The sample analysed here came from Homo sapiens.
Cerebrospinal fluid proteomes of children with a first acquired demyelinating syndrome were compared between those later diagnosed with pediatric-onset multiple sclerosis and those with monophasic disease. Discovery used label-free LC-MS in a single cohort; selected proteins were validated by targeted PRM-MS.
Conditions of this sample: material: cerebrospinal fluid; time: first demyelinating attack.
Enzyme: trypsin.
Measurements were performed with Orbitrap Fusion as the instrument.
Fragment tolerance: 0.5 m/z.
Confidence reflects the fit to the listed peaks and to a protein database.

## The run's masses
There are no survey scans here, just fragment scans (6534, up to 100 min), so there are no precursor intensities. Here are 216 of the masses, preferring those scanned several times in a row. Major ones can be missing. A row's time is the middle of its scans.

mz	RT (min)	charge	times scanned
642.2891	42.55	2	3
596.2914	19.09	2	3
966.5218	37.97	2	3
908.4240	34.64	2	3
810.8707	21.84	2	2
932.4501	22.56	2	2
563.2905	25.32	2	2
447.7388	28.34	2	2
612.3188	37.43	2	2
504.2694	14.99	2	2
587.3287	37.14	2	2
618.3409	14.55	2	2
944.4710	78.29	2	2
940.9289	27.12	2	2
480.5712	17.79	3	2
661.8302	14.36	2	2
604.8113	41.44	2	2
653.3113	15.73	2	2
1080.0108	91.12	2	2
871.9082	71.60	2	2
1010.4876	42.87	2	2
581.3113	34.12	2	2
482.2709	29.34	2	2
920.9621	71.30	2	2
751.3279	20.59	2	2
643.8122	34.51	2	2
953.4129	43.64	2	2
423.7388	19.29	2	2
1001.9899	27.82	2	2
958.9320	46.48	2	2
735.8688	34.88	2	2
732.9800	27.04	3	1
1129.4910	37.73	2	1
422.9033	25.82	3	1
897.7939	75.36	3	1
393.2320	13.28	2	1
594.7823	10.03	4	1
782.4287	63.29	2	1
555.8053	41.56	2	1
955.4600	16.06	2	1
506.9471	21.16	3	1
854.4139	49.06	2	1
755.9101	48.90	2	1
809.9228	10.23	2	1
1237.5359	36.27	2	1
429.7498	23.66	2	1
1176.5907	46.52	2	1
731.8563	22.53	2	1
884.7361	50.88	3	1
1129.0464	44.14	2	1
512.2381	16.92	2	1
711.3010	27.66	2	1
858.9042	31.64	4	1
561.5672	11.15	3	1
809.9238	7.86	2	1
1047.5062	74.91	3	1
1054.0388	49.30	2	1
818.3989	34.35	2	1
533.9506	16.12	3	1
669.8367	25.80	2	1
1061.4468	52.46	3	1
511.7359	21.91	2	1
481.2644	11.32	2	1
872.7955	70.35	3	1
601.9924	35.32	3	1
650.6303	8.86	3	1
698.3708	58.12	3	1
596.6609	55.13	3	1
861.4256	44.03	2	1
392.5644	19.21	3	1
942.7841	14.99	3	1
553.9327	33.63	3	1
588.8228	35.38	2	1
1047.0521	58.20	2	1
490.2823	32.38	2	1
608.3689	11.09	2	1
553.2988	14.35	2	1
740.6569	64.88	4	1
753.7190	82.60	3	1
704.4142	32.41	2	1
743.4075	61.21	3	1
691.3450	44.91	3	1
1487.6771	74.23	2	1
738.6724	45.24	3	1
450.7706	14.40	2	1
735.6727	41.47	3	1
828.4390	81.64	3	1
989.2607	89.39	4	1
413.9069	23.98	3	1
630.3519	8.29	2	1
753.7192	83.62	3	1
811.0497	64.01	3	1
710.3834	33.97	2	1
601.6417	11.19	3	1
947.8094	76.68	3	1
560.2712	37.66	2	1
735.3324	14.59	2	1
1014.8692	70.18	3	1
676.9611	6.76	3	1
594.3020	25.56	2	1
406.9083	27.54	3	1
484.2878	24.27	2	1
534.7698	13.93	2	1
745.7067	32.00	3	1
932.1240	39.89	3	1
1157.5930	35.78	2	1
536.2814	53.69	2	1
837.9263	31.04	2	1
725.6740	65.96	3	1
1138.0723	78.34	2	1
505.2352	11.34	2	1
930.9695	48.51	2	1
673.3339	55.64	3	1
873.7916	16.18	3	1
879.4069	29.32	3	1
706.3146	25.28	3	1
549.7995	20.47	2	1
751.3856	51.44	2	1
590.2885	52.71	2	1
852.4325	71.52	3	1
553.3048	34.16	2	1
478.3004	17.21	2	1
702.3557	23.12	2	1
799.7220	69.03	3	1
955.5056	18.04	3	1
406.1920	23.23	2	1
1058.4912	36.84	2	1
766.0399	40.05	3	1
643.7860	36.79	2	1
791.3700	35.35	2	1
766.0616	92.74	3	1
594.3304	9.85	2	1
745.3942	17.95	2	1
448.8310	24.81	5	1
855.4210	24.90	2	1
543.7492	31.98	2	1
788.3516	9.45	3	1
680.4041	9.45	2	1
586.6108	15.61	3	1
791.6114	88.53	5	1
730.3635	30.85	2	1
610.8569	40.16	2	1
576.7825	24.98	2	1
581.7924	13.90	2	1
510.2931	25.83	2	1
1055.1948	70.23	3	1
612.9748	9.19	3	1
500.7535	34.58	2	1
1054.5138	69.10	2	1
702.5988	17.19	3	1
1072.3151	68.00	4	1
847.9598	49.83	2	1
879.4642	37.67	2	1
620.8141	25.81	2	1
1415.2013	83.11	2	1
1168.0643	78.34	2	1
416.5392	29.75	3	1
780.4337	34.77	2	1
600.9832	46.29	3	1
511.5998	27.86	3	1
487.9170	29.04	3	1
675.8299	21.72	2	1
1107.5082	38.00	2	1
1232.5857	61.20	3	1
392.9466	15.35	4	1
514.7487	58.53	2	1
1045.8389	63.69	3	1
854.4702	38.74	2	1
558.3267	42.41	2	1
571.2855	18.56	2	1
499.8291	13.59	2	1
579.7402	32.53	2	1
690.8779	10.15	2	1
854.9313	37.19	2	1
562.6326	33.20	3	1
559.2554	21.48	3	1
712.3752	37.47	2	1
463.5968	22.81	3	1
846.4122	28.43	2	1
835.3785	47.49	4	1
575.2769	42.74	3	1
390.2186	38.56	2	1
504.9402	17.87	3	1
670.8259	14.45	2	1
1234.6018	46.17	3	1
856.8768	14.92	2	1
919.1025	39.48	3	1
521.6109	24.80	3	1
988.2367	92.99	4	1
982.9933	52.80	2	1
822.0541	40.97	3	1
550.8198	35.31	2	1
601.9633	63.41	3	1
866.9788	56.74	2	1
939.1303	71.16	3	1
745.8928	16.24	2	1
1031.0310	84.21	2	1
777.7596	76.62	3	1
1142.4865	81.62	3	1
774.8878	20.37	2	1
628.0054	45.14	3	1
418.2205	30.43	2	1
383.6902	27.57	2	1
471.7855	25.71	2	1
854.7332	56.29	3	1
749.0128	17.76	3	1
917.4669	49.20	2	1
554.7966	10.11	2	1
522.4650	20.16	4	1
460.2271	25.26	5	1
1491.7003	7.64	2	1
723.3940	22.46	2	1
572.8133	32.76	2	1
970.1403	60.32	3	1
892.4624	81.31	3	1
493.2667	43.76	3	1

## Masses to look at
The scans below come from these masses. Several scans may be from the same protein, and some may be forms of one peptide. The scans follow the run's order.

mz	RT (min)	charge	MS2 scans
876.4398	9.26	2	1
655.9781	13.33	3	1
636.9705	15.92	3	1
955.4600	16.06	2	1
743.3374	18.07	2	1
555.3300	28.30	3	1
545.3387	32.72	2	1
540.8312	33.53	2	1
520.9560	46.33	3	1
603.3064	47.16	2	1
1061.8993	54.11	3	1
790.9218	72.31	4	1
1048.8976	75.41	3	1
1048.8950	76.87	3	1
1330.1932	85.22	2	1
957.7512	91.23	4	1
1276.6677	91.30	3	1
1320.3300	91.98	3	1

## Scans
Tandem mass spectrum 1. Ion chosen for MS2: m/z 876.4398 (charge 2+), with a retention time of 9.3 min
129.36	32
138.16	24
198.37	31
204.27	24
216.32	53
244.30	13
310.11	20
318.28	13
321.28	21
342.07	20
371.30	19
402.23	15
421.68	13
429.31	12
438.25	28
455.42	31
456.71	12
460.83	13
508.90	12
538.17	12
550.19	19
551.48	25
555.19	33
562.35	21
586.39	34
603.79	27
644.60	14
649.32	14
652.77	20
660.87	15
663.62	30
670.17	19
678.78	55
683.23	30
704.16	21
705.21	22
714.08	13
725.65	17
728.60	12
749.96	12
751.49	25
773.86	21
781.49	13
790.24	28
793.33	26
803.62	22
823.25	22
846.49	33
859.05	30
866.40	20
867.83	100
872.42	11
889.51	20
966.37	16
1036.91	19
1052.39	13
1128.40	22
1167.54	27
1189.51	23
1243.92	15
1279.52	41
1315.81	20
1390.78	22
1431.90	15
Sequence: NTEKLNYGKEHQYK
Confidence: confident, 99%
Not ruled out: none close
Peak labels: 216.32 is b2 | 310.11 is y2 | 438.25 is y3 | 455.42 is b4-H2O | 586.39 is b5 | 683.23 is b6-NH3 | 704.16 is y5 or y11 2+ | 803.62 is b13 2+ | 846.49 is b7-NH3 | 867.83 is parent-H2O 2+ | 872.42 is y7-NH3 | 889.51 is y7 | 1052.39 is y8 | 1279.52 is y10 | 1390.78 is y11-NH3

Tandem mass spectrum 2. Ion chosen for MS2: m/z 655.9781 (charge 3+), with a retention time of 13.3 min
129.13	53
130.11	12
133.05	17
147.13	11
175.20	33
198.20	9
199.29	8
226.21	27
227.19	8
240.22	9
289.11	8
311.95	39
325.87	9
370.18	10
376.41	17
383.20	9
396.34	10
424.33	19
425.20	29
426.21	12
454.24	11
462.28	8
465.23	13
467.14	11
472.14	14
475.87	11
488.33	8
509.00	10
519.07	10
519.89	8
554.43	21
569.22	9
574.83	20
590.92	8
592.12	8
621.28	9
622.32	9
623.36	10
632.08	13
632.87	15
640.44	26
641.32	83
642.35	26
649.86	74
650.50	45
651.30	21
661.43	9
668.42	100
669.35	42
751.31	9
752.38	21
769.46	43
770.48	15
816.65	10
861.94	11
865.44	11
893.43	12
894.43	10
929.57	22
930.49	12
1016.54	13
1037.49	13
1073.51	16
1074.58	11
Sequence: EDARPVPQGSC(cam)QSELHR
Confidence: confident, 99%
Not ruled out: none close
Peak labels: 175.20 is y1 | 311.95 is y2 | 383.20 is b7 2+ | 425.20 is y3 | 454.24 is b4-H2O | 465.23 is y7 2+ | 472.14 is b4 | 475.87 is b9 2+ | 509.00 is y8 2+ | 554.43 is y4 | 569.22 is b5 | 574.83 is y15 3+ | 623.36 is y5-H2O | 641.32 is y5 | 642.35 is y5 isotope | 649.86 is y11 2+ | 668.42 is b6 | 669.35 is b6 isotope | 752.38 is y6-NH3 | 769.46 is y6 | 770.48 is y6 isotope | 893.43 is b8 | 929.57 is y7 | 930.49 is y7 isotope | 1016.54 is y8 | 1037.49 is b10 | 1073.51 is y9 | 1074.58 is y9 isotope

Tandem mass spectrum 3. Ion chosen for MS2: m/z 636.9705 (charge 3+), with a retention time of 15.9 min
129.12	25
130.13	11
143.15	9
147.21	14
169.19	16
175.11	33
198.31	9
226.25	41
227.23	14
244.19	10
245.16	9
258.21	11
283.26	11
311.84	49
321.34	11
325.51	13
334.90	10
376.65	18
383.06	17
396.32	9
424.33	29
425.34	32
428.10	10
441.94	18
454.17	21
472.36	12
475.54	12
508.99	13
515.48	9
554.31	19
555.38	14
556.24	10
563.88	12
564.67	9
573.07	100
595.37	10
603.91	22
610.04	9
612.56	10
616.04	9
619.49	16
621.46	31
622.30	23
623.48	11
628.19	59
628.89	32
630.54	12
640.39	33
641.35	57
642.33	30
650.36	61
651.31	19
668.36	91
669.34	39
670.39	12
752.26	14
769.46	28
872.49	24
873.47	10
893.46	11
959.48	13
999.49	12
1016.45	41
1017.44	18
Compared with scan 2, this peptide measures about 57.02 Da lighter. Recurring here: that scan's b6, b8, y1, y3, y4, y5 and y6. Moved by the same mass, divided by the ion's charge: that scan's y7 to 872.49, y8 to 959.48, y9 to 1016.45, y11 2+ to 621.46.
Sequence: EDARPVPQGSCQSELHR
Confidence: confident, 99%
Not ruled out: none close
Peak labels: 175.11 is y1 | 321.34 is y5 2+ | 334.90 is b6 2+ | 425.34 is y3 | 454.17 is b4-H2O | 508.99 is y9 2+ | 554.31 is y4 | 573.07 is y10 2+ | 621.46 is y11 2+ | 640.39 is a6 | 641.35 is y5 | 642.33 is y5 isotope | 650.36 is b6-H2O | 668.36 is b6 | 669.34 is b6 isotope | 769.46 is y6 | 872.49 is y7 | 873.47 is y7 isotope | 893.46 is b8 | 959.48 is y8 | 1016.45 is y9 | 1017.44 is y9 isotope

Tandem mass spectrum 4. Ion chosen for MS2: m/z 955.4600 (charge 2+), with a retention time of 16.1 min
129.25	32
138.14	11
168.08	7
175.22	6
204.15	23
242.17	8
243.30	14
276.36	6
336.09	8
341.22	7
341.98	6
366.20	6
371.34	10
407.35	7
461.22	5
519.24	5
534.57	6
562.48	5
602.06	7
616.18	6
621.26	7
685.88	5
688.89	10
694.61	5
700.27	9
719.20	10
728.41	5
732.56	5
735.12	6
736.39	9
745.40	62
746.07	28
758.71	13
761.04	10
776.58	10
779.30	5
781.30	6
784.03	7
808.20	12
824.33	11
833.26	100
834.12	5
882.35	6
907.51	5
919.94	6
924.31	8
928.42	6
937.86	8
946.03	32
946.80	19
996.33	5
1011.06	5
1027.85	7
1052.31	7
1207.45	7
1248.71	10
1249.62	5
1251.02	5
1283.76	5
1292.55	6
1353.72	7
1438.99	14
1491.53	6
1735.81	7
Sequence: not identified

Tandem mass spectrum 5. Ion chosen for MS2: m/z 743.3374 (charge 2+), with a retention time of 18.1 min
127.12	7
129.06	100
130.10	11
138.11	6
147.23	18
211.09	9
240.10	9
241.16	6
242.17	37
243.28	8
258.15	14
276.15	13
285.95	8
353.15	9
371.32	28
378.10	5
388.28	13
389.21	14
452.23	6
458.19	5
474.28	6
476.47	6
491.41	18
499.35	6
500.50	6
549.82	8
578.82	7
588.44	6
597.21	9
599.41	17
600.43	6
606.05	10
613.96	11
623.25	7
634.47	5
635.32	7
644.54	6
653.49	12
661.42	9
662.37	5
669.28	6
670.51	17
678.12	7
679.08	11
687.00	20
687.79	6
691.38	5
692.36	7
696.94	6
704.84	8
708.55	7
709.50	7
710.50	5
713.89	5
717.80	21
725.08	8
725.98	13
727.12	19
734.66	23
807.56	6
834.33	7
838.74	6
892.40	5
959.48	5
Sequence: no reliable match

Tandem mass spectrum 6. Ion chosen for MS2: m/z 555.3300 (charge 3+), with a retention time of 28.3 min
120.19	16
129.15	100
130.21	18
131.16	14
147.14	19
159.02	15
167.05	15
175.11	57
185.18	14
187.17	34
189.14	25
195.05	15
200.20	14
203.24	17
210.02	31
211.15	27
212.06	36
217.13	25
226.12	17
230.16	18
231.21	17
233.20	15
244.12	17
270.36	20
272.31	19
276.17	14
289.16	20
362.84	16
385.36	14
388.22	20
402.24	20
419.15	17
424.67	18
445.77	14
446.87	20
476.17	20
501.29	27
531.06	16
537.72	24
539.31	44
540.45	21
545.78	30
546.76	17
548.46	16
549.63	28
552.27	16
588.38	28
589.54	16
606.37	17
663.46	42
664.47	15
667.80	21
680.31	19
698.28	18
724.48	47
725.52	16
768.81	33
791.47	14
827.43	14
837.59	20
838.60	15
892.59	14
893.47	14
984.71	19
Sequence: KPNLQVFLGKHNLR
Confidence: confident, 99%
Not ruled out: none close
Peak labels: 120.19 is immonium F | 175.11 is y1 | 226.12 is b2 | 362.84 is y6 2+ | 402.24 is y3 | 539.31 is y4 | 540.45 is y4 isotope | 549.63 is parent-H2O 3+ | 606.37 is y10 2+ | 724.48 is y6 | 725.52 is y6 isotope | 768.81 is y13 2+ | 827.43 is b7 | 837.59 is y7 | 984.71 is y8

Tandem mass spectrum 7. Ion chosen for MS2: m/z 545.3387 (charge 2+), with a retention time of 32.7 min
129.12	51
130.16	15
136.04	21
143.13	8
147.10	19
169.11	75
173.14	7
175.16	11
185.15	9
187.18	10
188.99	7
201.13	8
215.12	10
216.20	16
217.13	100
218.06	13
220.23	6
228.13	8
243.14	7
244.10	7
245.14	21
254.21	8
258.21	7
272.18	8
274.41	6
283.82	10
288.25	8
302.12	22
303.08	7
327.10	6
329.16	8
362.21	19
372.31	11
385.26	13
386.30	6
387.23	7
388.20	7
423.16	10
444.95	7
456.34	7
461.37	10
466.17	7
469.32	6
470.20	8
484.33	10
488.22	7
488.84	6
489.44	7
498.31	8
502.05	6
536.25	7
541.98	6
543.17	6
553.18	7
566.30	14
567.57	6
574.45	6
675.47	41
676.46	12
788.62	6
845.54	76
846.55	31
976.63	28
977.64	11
Sequence: IMGITLVSKK
Confidence: confident, 99%
Not ruled out: none close
Peak labels: 129.12 is y1-H2O | 147.10 is y1 | 217.13 is a2 | 228.13 is b2-NH3 | 245.14 is b2 | 258.21 is y2-NH3 | 302.12 is b3 | 362.21 is y3 | 387.23 is a4 | 461.37 is y4 | 488.84 is y9 2+ | 498.31 is b5-H2O | 574.45 is y5 | 675.47 is y6 | 676.46 is y6 isotope | 788.62 is y7 | 845.54 is y8 | 846.55 is y8 isotope | 976.63 is y9 | 977.64 is y9 isotope

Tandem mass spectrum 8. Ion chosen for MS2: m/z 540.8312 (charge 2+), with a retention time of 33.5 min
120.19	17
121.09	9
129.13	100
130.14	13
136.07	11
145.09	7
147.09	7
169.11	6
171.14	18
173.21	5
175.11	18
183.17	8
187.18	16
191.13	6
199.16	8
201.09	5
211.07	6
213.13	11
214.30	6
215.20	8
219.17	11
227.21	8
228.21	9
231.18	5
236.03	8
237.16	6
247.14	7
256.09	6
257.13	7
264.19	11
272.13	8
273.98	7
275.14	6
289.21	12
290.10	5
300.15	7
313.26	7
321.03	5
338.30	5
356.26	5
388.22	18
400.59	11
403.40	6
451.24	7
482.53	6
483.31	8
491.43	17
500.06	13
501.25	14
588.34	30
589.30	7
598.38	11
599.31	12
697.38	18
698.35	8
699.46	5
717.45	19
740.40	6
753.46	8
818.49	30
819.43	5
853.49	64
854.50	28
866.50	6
Sequence: VKGVVFLYR
Confidence: confident, 99%
Not ruled out: none close
Peak labels: 120.19 is immonium F | 136.07 is immonium Y | 175.11 is y1 | 211.07 is b2-NH3 | 228.21 is b2 | 257.13 is a3 | 338.30 is y2 | 356.26 is a4 | 451.24 is y3 | 483.31 is b5 | 491.43 is y8 2+ | 598.38 is y4 | 697.38 is y5 | 698.35 is y5 isotope | 853.49 is y7 | 854.50 is y7 isotope

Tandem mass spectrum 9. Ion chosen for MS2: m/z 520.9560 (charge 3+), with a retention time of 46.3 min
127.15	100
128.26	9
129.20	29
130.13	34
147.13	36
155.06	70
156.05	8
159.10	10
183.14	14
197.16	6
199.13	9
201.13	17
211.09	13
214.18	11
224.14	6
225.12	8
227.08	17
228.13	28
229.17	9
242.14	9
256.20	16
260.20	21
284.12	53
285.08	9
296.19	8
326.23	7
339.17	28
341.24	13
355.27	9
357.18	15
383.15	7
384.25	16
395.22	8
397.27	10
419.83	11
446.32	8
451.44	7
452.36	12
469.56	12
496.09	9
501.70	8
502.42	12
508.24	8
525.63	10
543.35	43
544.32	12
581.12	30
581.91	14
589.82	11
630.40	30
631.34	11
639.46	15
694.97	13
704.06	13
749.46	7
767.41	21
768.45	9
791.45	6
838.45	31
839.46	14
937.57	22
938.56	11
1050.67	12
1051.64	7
Sequence: GPEVQLVAHSPWLK
Confidence: confident, 99%
Not ruled out: none close
Peak labels: 127.15 is a2 | 130.13 is y1-NH3 | 147.13 is y1 | 155.06 is b2 | 159.10 is immonium W | 224.14 is y3 2+ | 242.14 is y2-H2O | 256.20 is a3 or b5 2+ | 260.20 is y2 | 284.12 is b3 | 383.15 is b4 | 384.25 is y6 2+ | 419.83 is y7 2+ | 446.32 is y3 | 469.56 is y8 2+ or y12 3+ | 543.35 is y4 | 544.32 is y4 isotope | 589.82 is y10 2+ | 630.40 is y5 | 631.34 is y5 isotope | 639.46 is y11 2+ | 704.06 is y12 2+ | 749.46 is y6-H2O | 767.41 is y6 | 768.45 is y6 isotope | 838.45 is y7 | 839.46 is y7 isotope | 937.57 is y8 | 938.56 is y8 isotope | 1050.67 is y9 | 1051.64 is y9 isotope

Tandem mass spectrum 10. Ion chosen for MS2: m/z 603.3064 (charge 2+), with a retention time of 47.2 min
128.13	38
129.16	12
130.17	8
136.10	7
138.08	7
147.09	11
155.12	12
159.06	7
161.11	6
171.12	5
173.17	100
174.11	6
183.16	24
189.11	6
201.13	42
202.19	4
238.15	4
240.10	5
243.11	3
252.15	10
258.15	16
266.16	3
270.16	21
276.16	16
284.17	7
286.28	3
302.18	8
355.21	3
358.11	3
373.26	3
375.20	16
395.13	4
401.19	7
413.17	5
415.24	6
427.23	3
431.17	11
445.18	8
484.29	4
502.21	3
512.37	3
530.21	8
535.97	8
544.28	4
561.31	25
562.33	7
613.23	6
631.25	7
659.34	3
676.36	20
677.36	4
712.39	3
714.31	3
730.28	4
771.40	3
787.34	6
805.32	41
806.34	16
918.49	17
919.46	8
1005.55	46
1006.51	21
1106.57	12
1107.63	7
Sequence: EASSSKTVPDGK
Confidence: tentative, 40%
Not ruled out: none close
Peak labels: 147.09 is y1 | 173.17 is a2 | 183.16 is b2-H2O | 201.13 is b2 | 270.16 is b3-H2O | 302.18 is y3-NH3 | 375.20 is b4 | 445.18 is b5-NH3 | 918.49 is y9 | 919.46 is y9 isotope | 1005.55 is y10 | 1006.51 is y10 isotope

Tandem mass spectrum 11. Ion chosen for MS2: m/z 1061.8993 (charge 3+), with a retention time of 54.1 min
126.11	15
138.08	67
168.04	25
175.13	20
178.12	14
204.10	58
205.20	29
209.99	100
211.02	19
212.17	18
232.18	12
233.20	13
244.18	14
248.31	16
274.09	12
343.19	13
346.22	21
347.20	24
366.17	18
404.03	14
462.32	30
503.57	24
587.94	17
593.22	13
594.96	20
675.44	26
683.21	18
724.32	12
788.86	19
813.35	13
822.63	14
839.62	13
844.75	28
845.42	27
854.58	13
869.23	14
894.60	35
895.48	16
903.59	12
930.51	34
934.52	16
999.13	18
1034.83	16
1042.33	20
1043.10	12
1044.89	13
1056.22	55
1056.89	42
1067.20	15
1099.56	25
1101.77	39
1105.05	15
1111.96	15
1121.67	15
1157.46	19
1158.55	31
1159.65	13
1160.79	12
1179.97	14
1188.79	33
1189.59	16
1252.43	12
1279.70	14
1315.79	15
Sequence: SC(cam)GLHQLLRGPEVQLVAHSPWLKDSLSR
Confidence: fairly confident, 90%
Not ruled out: none close
Peak labels: 175.13 is y1 | 244.18 is y2-H2O | 248.31 is b2 | 462.32 is y4 | 594.96 is y10 2+ | 683.21 is b6 | 788.86 is b14 2+ | 845.42 is b15 2+ | 869.23 is y15 2+ | 894.60 is b16 2+ | 1042.33 is b19 2+ | 1056.22 is parent-H2O 3+ | 1101.77 is y9 | 1188.79 is y10

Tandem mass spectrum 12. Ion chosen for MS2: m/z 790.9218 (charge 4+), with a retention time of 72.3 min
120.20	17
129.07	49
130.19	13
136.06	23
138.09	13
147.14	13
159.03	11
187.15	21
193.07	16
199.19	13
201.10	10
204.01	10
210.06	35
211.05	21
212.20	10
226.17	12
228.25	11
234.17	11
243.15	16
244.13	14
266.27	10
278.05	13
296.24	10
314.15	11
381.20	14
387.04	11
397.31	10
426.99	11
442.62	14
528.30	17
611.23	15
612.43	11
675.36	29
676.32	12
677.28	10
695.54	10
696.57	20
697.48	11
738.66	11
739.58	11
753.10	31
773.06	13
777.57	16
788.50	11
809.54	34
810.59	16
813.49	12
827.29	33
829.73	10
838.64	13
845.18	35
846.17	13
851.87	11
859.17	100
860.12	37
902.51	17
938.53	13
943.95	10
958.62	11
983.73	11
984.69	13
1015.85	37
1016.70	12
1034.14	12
Sequence: TIVRFNRPFLM(ox)IIVPTDTQNIFFM(ox)SK
Confidence: confident, 98%
Not ruled out: none close
Peak labels: 120.20 is immonium F | 129.07 is y1-H2O | 147.14 is y1 | 187.15 is a2 | 234.17 is y2 | 296.24 is b3-H2O | 314.15 is b3 | 381.20 is y3 | 528.30 is y4 | 675.36 is y5 | 676.32 is y5 isotope | 696.57 is b11 2+ | 753.10 is b12 2+ | 788.50 is y6 | 809.54 is b13 2+ | 859.17 is b14 2+ | 902.51 is y7 | 984.69 is b8 | 1015.85 is b17 2+ or y17 2+

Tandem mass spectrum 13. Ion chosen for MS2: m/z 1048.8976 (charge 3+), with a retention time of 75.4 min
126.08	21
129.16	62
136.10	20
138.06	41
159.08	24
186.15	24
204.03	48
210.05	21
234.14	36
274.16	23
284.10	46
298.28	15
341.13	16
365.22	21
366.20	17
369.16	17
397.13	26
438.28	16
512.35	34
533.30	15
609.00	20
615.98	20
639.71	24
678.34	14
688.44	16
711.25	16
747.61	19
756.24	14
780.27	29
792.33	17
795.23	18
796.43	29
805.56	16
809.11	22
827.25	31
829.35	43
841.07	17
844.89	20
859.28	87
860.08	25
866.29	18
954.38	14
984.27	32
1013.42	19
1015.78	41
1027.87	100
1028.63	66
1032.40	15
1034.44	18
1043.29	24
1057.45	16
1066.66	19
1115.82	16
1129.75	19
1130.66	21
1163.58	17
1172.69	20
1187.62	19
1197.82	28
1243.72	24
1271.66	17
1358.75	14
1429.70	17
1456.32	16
Against scan 12, this peptide measures about 15.99 Da lighter. Shared peaks include scan 12's b8, b14 2+ and y2. Shifted by that mass: that scan's y3 to 365.22, y4 to 512.35.
Sequence: TIVRFNRPFLM(ox)IIVPTDTQNIFFMSK
Confidence: fairly confident, 90%
Not ruled out: none close
Peak labels: 129.16 is y1-H2O | 234.14 is y2 | 365.22 is y3 | 512.35 is y4 | 615.98 is y10 2+ | 711.25 is b18 3+ | 805.56 is y20 3+ | 859.28 is b14 2+ | 984.27 is b8 | 1015.78 is b17 2+ | 1129.75 is y19 2+ | 1187.62 is b20 2+ | 1243.72 is b21 2+ | 1456.32 is b24 2+

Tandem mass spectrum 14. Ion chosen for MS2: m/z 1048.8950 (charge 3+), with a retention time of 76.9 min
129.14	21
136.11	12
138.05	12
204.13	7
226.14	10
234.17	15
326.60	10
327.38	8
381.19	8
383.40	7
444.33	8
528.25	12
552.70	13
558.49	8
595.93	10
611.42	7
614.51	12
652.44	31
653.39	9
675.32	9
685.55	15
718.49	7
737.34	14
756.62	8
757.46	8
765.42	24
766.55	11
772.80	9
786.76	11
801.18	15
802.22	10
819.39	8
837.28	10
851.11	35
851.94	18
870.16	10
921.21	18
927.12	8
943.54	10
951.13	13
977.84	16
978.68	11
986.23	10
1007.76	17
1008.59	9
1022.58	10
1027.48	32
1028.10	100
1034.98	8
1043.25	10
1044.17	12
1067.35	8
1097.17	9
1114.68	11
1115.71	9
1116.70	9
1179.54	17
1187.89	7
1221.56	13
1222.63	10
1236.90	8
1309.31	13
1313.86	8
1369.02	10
Compared with scan 12, this peptide measures about 15.99 Da lighter. Recurring here: scan 12's y2, y3, y4 and y5. Shifted by that mass, divided by the ion's charge: scan 12's b14 2+ to 851.11.
Sequence: TIVRFNRPFLMIIVPTDTQNIFFM(ox)SK
Confidence: fairly confident, 90%
Not ruled out: none close
Peak labels: 129.14 is y1-H2O | 234.17 is y2 | 381.19 is y3 | 444.33 is b7 2+ | 528.25 is y4 | 675.32 is y5 | 772.80 is y13 2+ | 786.76 is b20 3+ | 851.11 is b14 2+ | 951.13 is y16 2+ | 977.84 is y24 3+ | 1007.76 is y17 2+ or b17 2+ | 1043.25 is parent-H2O 3+ | 1179.54 is b20 2+ | 1309.31 is b22 2+

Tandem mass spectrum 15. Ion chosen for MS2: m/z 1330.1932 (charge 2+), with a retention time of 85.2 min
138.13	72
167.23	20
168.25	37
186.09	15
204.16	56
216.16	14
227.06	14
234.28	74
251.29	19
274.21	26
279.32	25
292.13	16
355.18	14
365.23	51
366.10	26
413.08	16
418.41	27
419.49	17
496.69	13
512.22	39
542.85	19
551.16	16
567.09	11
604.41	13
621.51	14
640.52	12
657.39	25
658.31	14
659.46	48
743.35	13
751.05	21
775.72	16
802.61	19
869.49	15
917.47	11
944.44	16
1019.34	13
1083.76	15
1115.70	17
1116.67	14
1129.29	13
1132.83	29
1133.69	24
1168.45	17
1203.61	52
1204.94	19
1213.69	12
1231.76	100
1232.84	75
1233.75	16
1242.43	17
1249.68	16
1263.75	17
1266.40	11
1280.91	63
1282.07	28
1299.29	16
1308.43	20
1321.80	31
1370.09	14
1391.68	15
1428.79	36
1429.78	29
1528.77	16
Against scan 13, this peptide measures about 485.30 Da lighter. The peaks in common include scan 13's y2, y3 and y4.
Sequence: FNRPFLMIIVPTDTQNIFFMSK
Confidence: confident, 99%
Not ruled out: none close
Peak labels: 216.16 is y2-H2O | 234.28 is y2 | 365.23 is y3 | 418.41 is b3 | 512.22 is y4 | 659.46 is y5 | 869.49 is y7-NH3 | 1115.70 is y9 or b9-NH3 | 1132.83 is b9 | 1133.69 is b9 isotope | 1231.76 is b10 | 1232.84 is b10 isotope | 1428.79 is y12 | 1429.78 is y12 isotope

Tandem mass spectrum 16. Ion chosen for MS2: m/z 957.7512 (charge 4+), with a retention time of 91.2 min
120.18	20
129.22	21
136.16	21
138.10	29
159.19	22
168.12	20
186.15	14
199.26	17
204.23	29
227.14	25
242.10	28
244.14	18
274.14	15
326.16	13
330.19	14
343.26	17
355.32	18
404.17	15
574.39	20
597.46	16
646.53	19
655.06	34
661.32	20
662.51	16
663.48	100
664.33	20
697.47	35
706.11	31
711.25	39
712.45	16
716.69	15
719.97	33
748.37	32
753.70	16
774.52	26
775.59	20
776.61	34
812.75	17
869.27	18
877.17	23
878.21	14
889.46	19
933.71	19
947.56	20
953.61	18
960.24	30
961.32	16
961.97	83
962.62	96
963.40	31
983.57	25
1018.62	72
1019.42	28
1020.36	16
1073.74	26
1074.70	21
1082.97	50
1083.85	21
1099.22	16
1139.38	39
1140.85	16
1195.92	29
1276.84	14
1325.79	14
Sequence: FSISRDYNLNDILLQLGIEEAFTSKADLSGITGAR
Confidence: confident, 99%
Not ruled out: none close
Peak labels: 136.16 is immonium Y | 330.19 is b3-H2O | 404.17 is y4 | 574.39 is y6 | 661.32 is y7 | 663.48 is b11 2+ | 706.11 is b6 | 719.97 is b12 2+ | 774.52 is y8 | 776.61 is b13 2+ | 869.27 is b7 | 877.17 is y17 2+ | 889.46 is y9 | 933.71 is y18 2+ | 960.24 is y10 | 961.32 is y10 isotope | 961.97 is y19 2+ | 983.57 is b8 | 1018.62 is y20 2+ | 1082.97 is y21 2+ | 1139.38 is y22 2+ | 1195.92 is y23 2+ | 1276.84 is b22 2+ or y13

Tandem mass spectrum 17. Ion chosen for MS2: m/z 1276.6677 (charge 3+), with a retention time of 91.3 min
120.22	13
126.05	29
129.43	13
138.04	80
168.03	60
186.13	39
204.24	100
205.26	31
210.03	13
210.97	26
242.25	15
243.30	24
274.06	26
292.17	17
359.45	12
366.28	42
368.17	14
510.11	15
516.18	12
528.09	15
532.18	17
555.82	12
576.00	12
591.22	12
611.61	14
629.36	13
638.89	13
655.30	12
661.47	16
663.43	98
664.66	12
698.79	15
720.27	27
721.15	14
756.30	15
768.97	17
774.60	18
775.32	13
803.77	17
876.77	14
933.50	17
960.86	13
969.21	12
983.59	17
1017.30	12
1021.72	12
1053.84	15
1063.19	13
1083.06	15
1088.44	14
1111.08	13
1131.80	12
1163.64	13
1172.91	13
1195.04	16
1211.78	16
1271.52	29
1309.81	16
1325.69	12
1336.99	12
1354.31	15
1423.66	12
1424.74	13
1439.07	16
Same neutral mass as scan 16, in a different charge state and at about the same time. Shared peaks include that scan's b8, b11 2+, b12 2+, y7, y8, y18 2+ and y21 2+.
Sequence: FSISRDYNLNDILLQLGIEEAFTSKADLSGITGAR
Confidence: fairly confident, 90%
Not ruled out: none close
Peak labels: 120.22 is immonium F | 661.47 is y7 | 663.43 is b11 2+ | 720.27 is b12 2+ | 774.60 is y8 | 933.50 is y18 2+ | 960.86 is y10 | 983.59 is b8 | 1083.06 is y21 2+ | 1309.81 is y25 2+ | 1325.69 is b11 | 1423.66 is y27 2+ or y14

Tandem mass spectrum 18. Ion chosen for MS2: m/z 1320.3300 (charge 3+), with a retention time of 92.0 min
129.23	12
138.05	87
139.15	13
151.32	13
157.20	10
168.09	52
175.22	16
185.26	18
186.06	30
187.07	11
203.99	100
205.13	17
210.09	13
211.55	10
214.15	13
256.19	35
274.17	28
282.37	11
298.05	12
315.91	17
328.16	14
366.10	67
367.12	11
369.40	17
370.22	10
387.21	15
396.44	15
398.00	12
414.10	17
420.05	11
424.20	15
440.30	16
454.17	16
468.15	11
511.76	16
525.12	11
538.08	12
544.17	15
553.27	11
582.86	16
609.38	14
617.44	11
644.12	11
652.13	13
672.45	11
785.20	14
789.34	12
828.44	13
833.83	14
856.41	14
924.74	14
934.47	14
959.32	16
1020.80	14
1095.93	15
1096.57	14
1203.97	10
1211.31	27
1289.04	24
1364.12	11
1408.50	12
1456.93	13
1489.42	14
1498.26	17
Sequence: LTHSENSSLYM(ox)ALNTLQAVRKEIETHQGQEM(ox)LVR
Confidence: fairly confident, 90%
Not ruled out: none close
Peak labels: 138.05 is y2 2+ | 157.20 is y1-H2O | 175.22 is y1 | 256.19 is y2-H2O | 274.17 is y2 | 387.21 is y3 | 396.44 is y6 2+ | 672.45 is y11 2+ | 856.41 is b8 | 1020.80 is y17 2+ | 1096.57 is y9-NH3 | 1456.93 is y12

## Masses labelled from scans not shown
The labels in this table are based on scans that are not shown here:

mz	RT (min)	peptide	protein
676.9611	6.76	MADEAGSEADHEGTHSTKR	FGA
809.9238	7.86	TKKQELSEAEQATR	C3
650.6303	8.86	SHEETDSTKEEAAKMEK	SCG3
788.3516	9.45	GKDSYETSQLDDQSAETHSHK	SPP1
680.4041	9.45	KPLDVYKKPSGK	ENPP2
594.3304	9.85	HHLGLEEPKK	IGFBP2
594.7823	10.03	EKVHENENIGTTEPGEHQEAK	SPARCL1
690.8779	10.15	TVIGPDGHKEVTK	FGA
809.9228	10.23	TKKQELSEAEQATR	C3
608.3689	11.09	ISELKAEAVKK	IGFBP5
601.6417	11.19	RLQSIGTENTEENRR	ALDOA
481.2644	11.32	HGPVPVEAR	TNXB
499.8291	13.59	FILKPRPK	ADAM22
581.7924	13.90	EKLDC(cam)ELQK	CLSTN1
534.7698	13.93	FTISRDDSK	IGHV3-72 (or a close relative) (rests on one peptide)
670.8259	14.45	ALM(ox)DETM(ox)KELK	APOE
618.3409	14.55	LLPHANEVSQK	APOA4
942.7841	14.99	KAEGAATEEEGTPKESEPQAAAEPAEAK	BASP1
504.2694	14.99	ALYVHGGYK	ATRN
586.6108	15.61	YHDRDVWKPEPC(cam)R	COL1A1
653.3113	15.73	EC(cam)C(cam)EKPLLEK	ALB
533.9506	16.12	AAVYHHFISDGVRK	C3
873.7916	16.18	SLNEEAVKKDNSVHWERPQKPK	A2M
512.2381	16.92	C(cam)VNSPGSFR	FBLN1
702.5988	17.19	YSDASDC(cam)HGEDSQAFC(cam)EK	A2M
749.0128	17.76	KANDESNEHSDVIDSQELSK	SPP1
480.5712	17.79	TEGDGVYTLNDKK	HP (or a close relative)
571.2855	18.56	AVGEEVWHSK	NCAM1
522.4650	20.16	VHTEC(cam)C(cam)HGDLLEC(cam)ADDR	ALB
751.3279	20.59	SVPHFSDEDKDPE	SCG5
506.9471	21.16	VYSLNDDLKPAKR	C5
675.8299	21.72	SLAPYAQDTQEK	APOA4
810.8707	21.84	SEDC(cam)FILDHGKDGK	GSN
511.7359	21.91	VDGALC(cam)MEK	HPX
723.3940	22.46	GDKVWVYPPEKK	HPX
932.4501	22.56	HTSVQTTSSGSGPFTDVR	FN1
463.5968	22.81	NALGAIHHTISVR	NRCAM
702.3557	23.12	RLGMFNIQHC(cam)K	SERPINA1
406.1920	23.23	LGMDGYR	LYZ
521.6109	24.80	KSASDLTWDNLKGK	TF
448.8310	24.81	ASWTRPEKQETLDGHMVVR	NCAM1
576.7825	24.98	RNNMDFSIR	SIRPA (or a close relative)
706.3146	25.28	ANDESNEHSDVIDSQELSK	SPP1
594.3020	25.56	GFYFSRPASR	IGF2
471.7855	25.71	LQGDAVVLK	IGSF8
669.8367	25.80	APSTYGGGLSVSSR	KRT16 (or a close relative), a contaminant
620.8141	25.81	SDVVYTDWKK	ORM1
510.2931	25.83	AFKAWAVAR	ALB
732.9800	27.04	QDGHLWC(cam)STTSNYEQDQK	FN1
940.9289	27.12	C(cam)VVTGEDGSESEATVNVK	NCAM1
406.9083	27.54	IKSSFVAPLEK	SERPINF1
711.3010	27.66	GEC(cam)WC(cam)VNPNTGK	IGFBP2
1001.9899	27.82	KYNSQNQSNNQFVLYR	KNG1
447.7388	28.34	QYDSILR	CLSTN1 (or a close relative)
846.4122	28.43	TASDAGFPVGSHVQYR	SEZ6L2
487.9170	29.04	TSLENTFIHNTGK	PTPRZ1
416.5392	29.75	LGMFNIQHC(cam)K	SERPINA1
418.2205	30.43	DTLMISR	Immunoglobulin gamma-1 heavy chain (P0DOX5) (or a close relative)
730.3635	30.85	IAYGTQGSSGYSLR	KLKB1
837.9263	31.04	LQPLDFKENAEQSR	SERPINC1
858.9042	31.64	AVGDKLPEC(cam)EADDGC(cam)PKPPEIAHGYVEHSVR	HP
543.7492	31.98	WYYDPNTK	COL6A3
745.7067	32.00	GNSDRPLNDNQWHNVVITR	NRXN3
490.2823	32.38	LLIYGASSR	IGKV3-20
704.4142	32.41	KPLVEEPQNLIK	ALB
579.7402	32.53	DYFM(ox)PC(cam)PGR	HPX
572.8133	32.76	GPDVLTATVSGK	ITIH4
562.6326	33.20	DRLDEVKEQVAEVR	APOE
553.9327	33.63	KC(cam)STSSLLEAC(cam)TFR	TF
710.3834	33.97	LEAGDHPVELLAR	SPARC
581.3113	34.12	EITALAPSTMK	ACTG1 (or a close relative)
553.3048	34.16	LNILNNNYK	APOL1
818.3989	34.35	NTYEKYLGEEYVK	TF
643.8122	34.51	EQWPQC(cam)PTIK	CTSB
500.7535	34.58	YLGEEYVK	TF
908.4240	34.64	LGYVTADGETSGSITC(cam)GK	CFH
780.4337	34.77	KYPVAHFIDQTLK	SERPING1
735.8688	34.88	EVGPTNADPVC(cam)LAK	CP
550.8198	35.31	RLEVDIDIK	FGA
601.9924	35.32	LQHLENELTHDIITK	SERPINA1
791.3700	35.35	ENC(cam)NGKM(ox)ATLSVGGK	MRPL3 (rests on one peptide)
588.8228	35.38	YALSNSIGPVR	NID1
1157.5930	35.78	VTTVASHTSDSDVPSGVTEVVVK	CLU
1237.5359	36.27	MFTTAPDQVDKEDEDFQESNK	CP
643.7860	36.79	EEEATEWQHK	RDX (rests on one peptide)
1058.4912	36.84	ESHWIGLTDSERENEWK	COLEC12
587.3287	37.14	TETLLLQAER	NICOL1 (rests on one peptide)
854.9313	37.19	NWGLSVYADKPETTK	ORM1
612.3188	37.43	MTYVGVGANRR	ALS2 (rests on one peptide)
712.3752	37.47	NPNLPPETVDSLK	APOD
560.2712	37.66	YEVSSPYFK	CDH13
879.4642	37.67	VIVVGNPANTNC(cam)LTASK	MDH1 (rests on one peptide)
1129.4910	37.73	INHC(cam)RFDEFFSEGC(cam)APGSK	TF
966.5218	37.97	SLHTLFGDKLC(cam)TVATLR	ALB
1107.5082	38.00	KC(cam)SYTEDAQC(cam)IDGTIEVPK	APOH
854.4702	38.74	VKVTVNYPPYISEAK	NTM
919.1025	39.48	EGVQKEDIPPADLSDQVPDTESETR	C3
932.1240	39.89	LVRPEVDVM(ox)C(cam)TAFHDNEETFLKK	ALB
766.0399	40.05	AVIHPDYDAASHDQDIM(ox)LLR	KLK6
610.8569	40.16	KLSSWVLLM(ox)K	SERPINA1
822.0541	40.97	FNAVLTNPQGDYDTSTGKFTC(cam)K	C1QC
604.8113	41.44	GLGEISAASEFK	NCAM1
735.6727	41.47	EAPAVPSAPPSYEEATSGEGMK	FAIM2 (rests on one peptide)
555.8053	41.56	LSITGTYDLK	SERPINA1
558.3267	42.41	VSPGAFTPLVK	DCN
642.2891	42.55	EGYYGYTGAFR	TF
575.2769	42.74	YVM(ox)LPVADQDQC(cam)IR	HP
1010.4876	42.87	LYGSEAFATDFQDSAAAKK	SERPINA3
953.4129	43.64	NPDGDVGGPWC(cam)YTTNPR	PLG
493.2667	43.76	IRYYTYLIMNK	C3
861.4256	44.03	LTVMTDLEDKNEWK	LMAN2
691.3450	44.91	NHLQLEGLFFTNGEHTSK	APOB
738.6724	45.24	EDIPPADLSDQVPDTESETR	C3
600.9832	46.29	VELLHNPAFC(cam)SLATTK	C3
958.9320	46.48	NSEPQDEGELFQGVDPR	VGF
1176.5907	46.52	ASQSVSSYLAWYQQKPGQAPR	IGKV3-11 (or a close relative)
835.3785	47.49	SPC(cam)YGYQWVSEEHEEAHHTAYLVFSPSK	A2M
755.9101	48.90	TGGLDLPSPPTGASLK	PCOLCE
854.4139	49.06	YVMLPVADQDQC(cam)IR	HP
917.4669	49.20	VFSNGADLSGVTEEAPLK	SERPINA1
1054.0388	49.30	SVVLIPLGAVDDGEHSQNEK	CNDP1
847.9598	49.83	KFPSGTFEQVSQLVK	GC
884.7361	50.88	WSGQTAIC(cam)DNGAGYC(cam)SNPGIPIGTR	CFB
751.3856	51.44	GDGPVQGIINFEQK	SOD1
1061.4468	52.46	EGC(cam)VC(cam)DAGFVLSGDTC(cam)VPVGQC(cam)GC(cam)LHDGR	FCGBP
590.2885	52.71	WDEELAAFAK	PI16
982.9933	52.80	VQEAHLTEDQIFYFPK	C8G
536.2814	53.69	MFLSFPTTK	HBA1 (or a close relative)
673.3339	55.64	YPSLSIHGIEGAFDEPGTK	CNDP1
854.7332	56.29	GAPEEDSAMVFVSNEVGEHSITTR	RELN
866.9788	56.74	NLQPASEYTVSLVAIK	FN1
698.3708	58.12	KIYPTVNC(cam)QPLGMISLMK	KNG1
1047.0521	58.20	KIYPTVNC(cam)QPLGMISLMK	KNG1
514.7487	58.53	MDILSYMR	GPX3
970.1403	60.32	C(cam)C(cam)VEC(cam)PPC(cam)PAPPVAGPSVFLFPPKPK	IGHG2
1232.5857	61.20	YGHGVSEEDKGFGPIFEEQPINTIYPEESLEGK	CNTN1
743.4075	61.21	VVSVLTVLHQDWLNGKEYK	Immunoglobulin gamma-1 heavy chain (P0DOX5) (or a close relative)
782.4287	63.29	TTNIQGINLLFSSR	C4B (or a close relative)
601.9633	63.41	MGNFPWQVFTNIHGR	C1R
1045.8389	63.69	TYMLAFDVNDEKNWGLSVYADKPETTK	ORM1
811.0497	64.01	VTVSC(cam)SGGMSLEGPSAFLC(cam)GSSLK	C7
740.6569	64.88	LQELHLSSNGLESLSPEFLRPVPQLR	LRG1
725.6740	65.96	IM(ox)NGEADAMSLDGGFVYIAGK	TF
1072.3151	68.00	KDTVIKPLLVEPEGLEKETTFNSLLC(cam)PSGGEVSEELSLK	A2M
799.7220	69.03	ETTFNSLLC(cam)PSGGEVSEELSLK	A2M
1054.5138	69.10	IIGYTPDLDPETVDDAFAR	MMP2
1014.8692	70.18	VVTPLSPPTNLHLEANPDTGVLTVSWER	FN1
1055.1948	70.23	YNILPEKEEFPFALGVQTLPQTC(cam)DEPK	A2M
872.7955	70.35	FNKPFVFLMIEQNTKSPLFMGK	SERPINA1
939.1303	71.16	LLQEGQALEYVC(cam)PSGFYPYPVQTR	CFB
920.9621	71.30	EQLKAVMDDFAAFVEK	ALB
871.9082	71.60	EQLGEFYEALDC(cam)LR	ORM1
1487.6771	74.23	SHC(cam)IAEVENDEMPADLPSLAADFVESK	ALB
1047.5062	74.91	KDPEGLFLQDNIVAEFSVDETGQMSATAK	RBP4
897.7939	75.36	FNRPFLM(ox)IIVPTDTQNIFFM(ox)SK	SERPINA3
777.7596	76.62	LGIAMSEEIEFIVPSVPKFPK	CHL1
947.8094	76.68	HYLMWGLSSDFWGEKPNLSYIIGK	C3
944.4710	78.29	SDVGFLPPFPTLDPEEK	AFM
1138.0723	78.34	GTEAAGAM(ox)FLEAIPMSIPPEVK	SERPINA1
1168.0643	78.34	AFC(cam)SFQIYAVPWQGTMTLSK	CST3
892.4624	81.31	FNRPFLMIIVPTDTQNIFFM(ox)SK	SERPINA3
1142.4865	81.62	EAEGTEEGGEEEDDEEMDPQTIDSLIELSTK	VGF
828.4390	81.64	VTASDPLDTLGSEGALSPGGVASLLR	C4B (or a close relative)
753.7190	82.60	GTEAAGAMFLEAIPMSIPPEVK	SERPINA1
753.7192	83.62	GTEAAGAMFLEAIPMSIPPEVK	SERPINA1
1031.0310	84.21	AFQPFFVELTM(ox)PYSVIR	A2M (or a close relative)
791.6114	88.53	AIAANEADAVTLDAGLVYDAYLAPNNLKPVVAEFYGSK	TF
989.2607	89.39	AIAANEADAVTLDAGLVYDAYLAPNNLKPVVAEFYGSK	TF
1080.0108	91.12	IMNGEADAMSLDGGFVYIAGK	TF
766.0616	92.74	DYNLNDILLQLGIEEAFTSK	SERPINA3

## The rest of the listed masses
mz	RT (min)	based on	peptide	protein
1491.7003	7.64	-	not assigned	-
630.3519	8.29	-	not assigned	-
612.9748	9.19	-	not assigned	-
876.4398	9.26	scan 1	NTEKLNYGKEHQYK	CLSTN1
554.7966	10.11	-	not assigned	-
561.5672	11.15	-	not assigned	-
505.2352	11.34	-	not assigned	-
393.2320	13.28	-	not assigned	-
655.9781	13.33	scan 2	EDARPVPQGSC(cam)QSELHR	IGFBP4
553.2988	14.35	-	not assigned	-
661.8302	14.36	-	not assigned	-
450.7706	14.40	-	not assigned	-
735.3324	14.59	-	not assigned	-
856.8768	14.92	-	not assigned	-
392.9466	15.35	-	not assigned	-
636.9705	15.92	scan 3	EDARPVPQGSCQSELHR	IGFBP4
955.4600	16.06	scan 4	not assigned	-
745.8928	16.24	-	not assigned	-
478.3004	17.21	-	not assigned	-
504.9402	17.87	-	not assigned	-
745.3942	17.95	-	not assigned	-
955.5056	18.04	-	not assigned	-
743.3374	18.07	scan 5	not assigned	-
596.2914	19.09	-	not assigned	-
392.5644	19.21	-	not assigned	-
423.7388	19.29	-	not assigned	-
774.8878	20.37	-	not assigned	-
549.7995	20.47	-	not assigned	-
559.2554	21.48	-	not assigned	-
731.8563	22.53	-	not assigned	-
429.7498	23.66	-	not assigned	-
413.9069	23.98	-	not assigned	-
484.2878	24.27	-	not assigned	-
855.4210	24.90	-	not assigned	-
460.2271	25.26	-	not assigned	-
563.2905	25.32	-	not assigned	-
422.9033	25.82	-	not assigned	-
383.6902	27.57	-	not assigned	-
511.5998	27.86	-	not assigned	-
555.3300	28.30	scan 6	KPNLQVFLGKHNLR	KLK6
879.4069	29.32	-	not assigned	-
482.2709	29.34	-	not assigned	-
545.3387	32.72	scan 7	IMGITLVSKK	LYVE1
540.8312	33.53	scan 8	VKGVVFLYR	BCAN
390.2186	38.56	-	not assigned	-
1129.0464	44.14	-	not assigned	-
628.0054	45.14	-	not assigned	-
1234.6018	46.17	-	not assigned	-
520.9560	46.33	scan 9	GPEVQLVAHSPWLK	C4B (or a close relative)
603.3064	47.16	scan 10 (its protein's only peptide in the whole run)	EASSSKTVPDGK (only a guess)	SFSWAP, if the peptide is right (rests on one peptide)
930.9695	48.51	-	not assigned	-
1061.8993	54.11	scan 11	SC(cam)GLHQLLRGPEVQLVAHSPWLKDSLSR	C4B (or a close relative)
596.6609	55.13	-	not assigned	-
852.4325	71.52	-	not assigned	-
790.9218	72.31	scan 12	TIVRFNRPFLM(ox)IIVPTDTQNIFFM(ox)SK	SERPINA3
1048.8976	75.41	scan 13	TIVRFNRPFLM(ox)IIVPTDTQNIFFMSK	SERPINA3
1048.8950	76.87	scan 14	TIVRFNRPFLMIIVPTDTQNIFFM(ox)SK	SERPINA3
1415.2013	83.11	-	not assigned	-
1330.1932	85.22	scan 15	FNRPFLMIIVPTDTQNIFFMSK	SERPINA3
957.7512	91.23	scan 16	FSISRDYNLNDILLQLGIEEAFTSKADLSGITGAR	SERPINA3
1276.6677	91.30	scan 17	FSISRDYNLNDILLQLGIEEAFTSKADLSGITGAR	SERPINA3
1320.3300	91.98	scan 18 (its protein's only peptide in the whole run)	LTHSENSSLYM(ox)ALNTLQAVRKEIETHQGQEM(ox)LVR	FAM111A (rests on one peptide)
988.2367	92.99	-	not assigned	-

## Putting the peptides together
- Scans 9 and 11: 2 peptides of Complement C4-B (C4B, P0C0L5). These scans cover residues 96-123 of its 1744 residues. Each could also come from a close relative.
- Scans 12, 13, 14, 15, 16 and 17: 3 peptides of Alpha-1-antichymotrypsin (SERPINA3, P01011). These scans cover residues 316-350 and 391-416 of its 423 residues.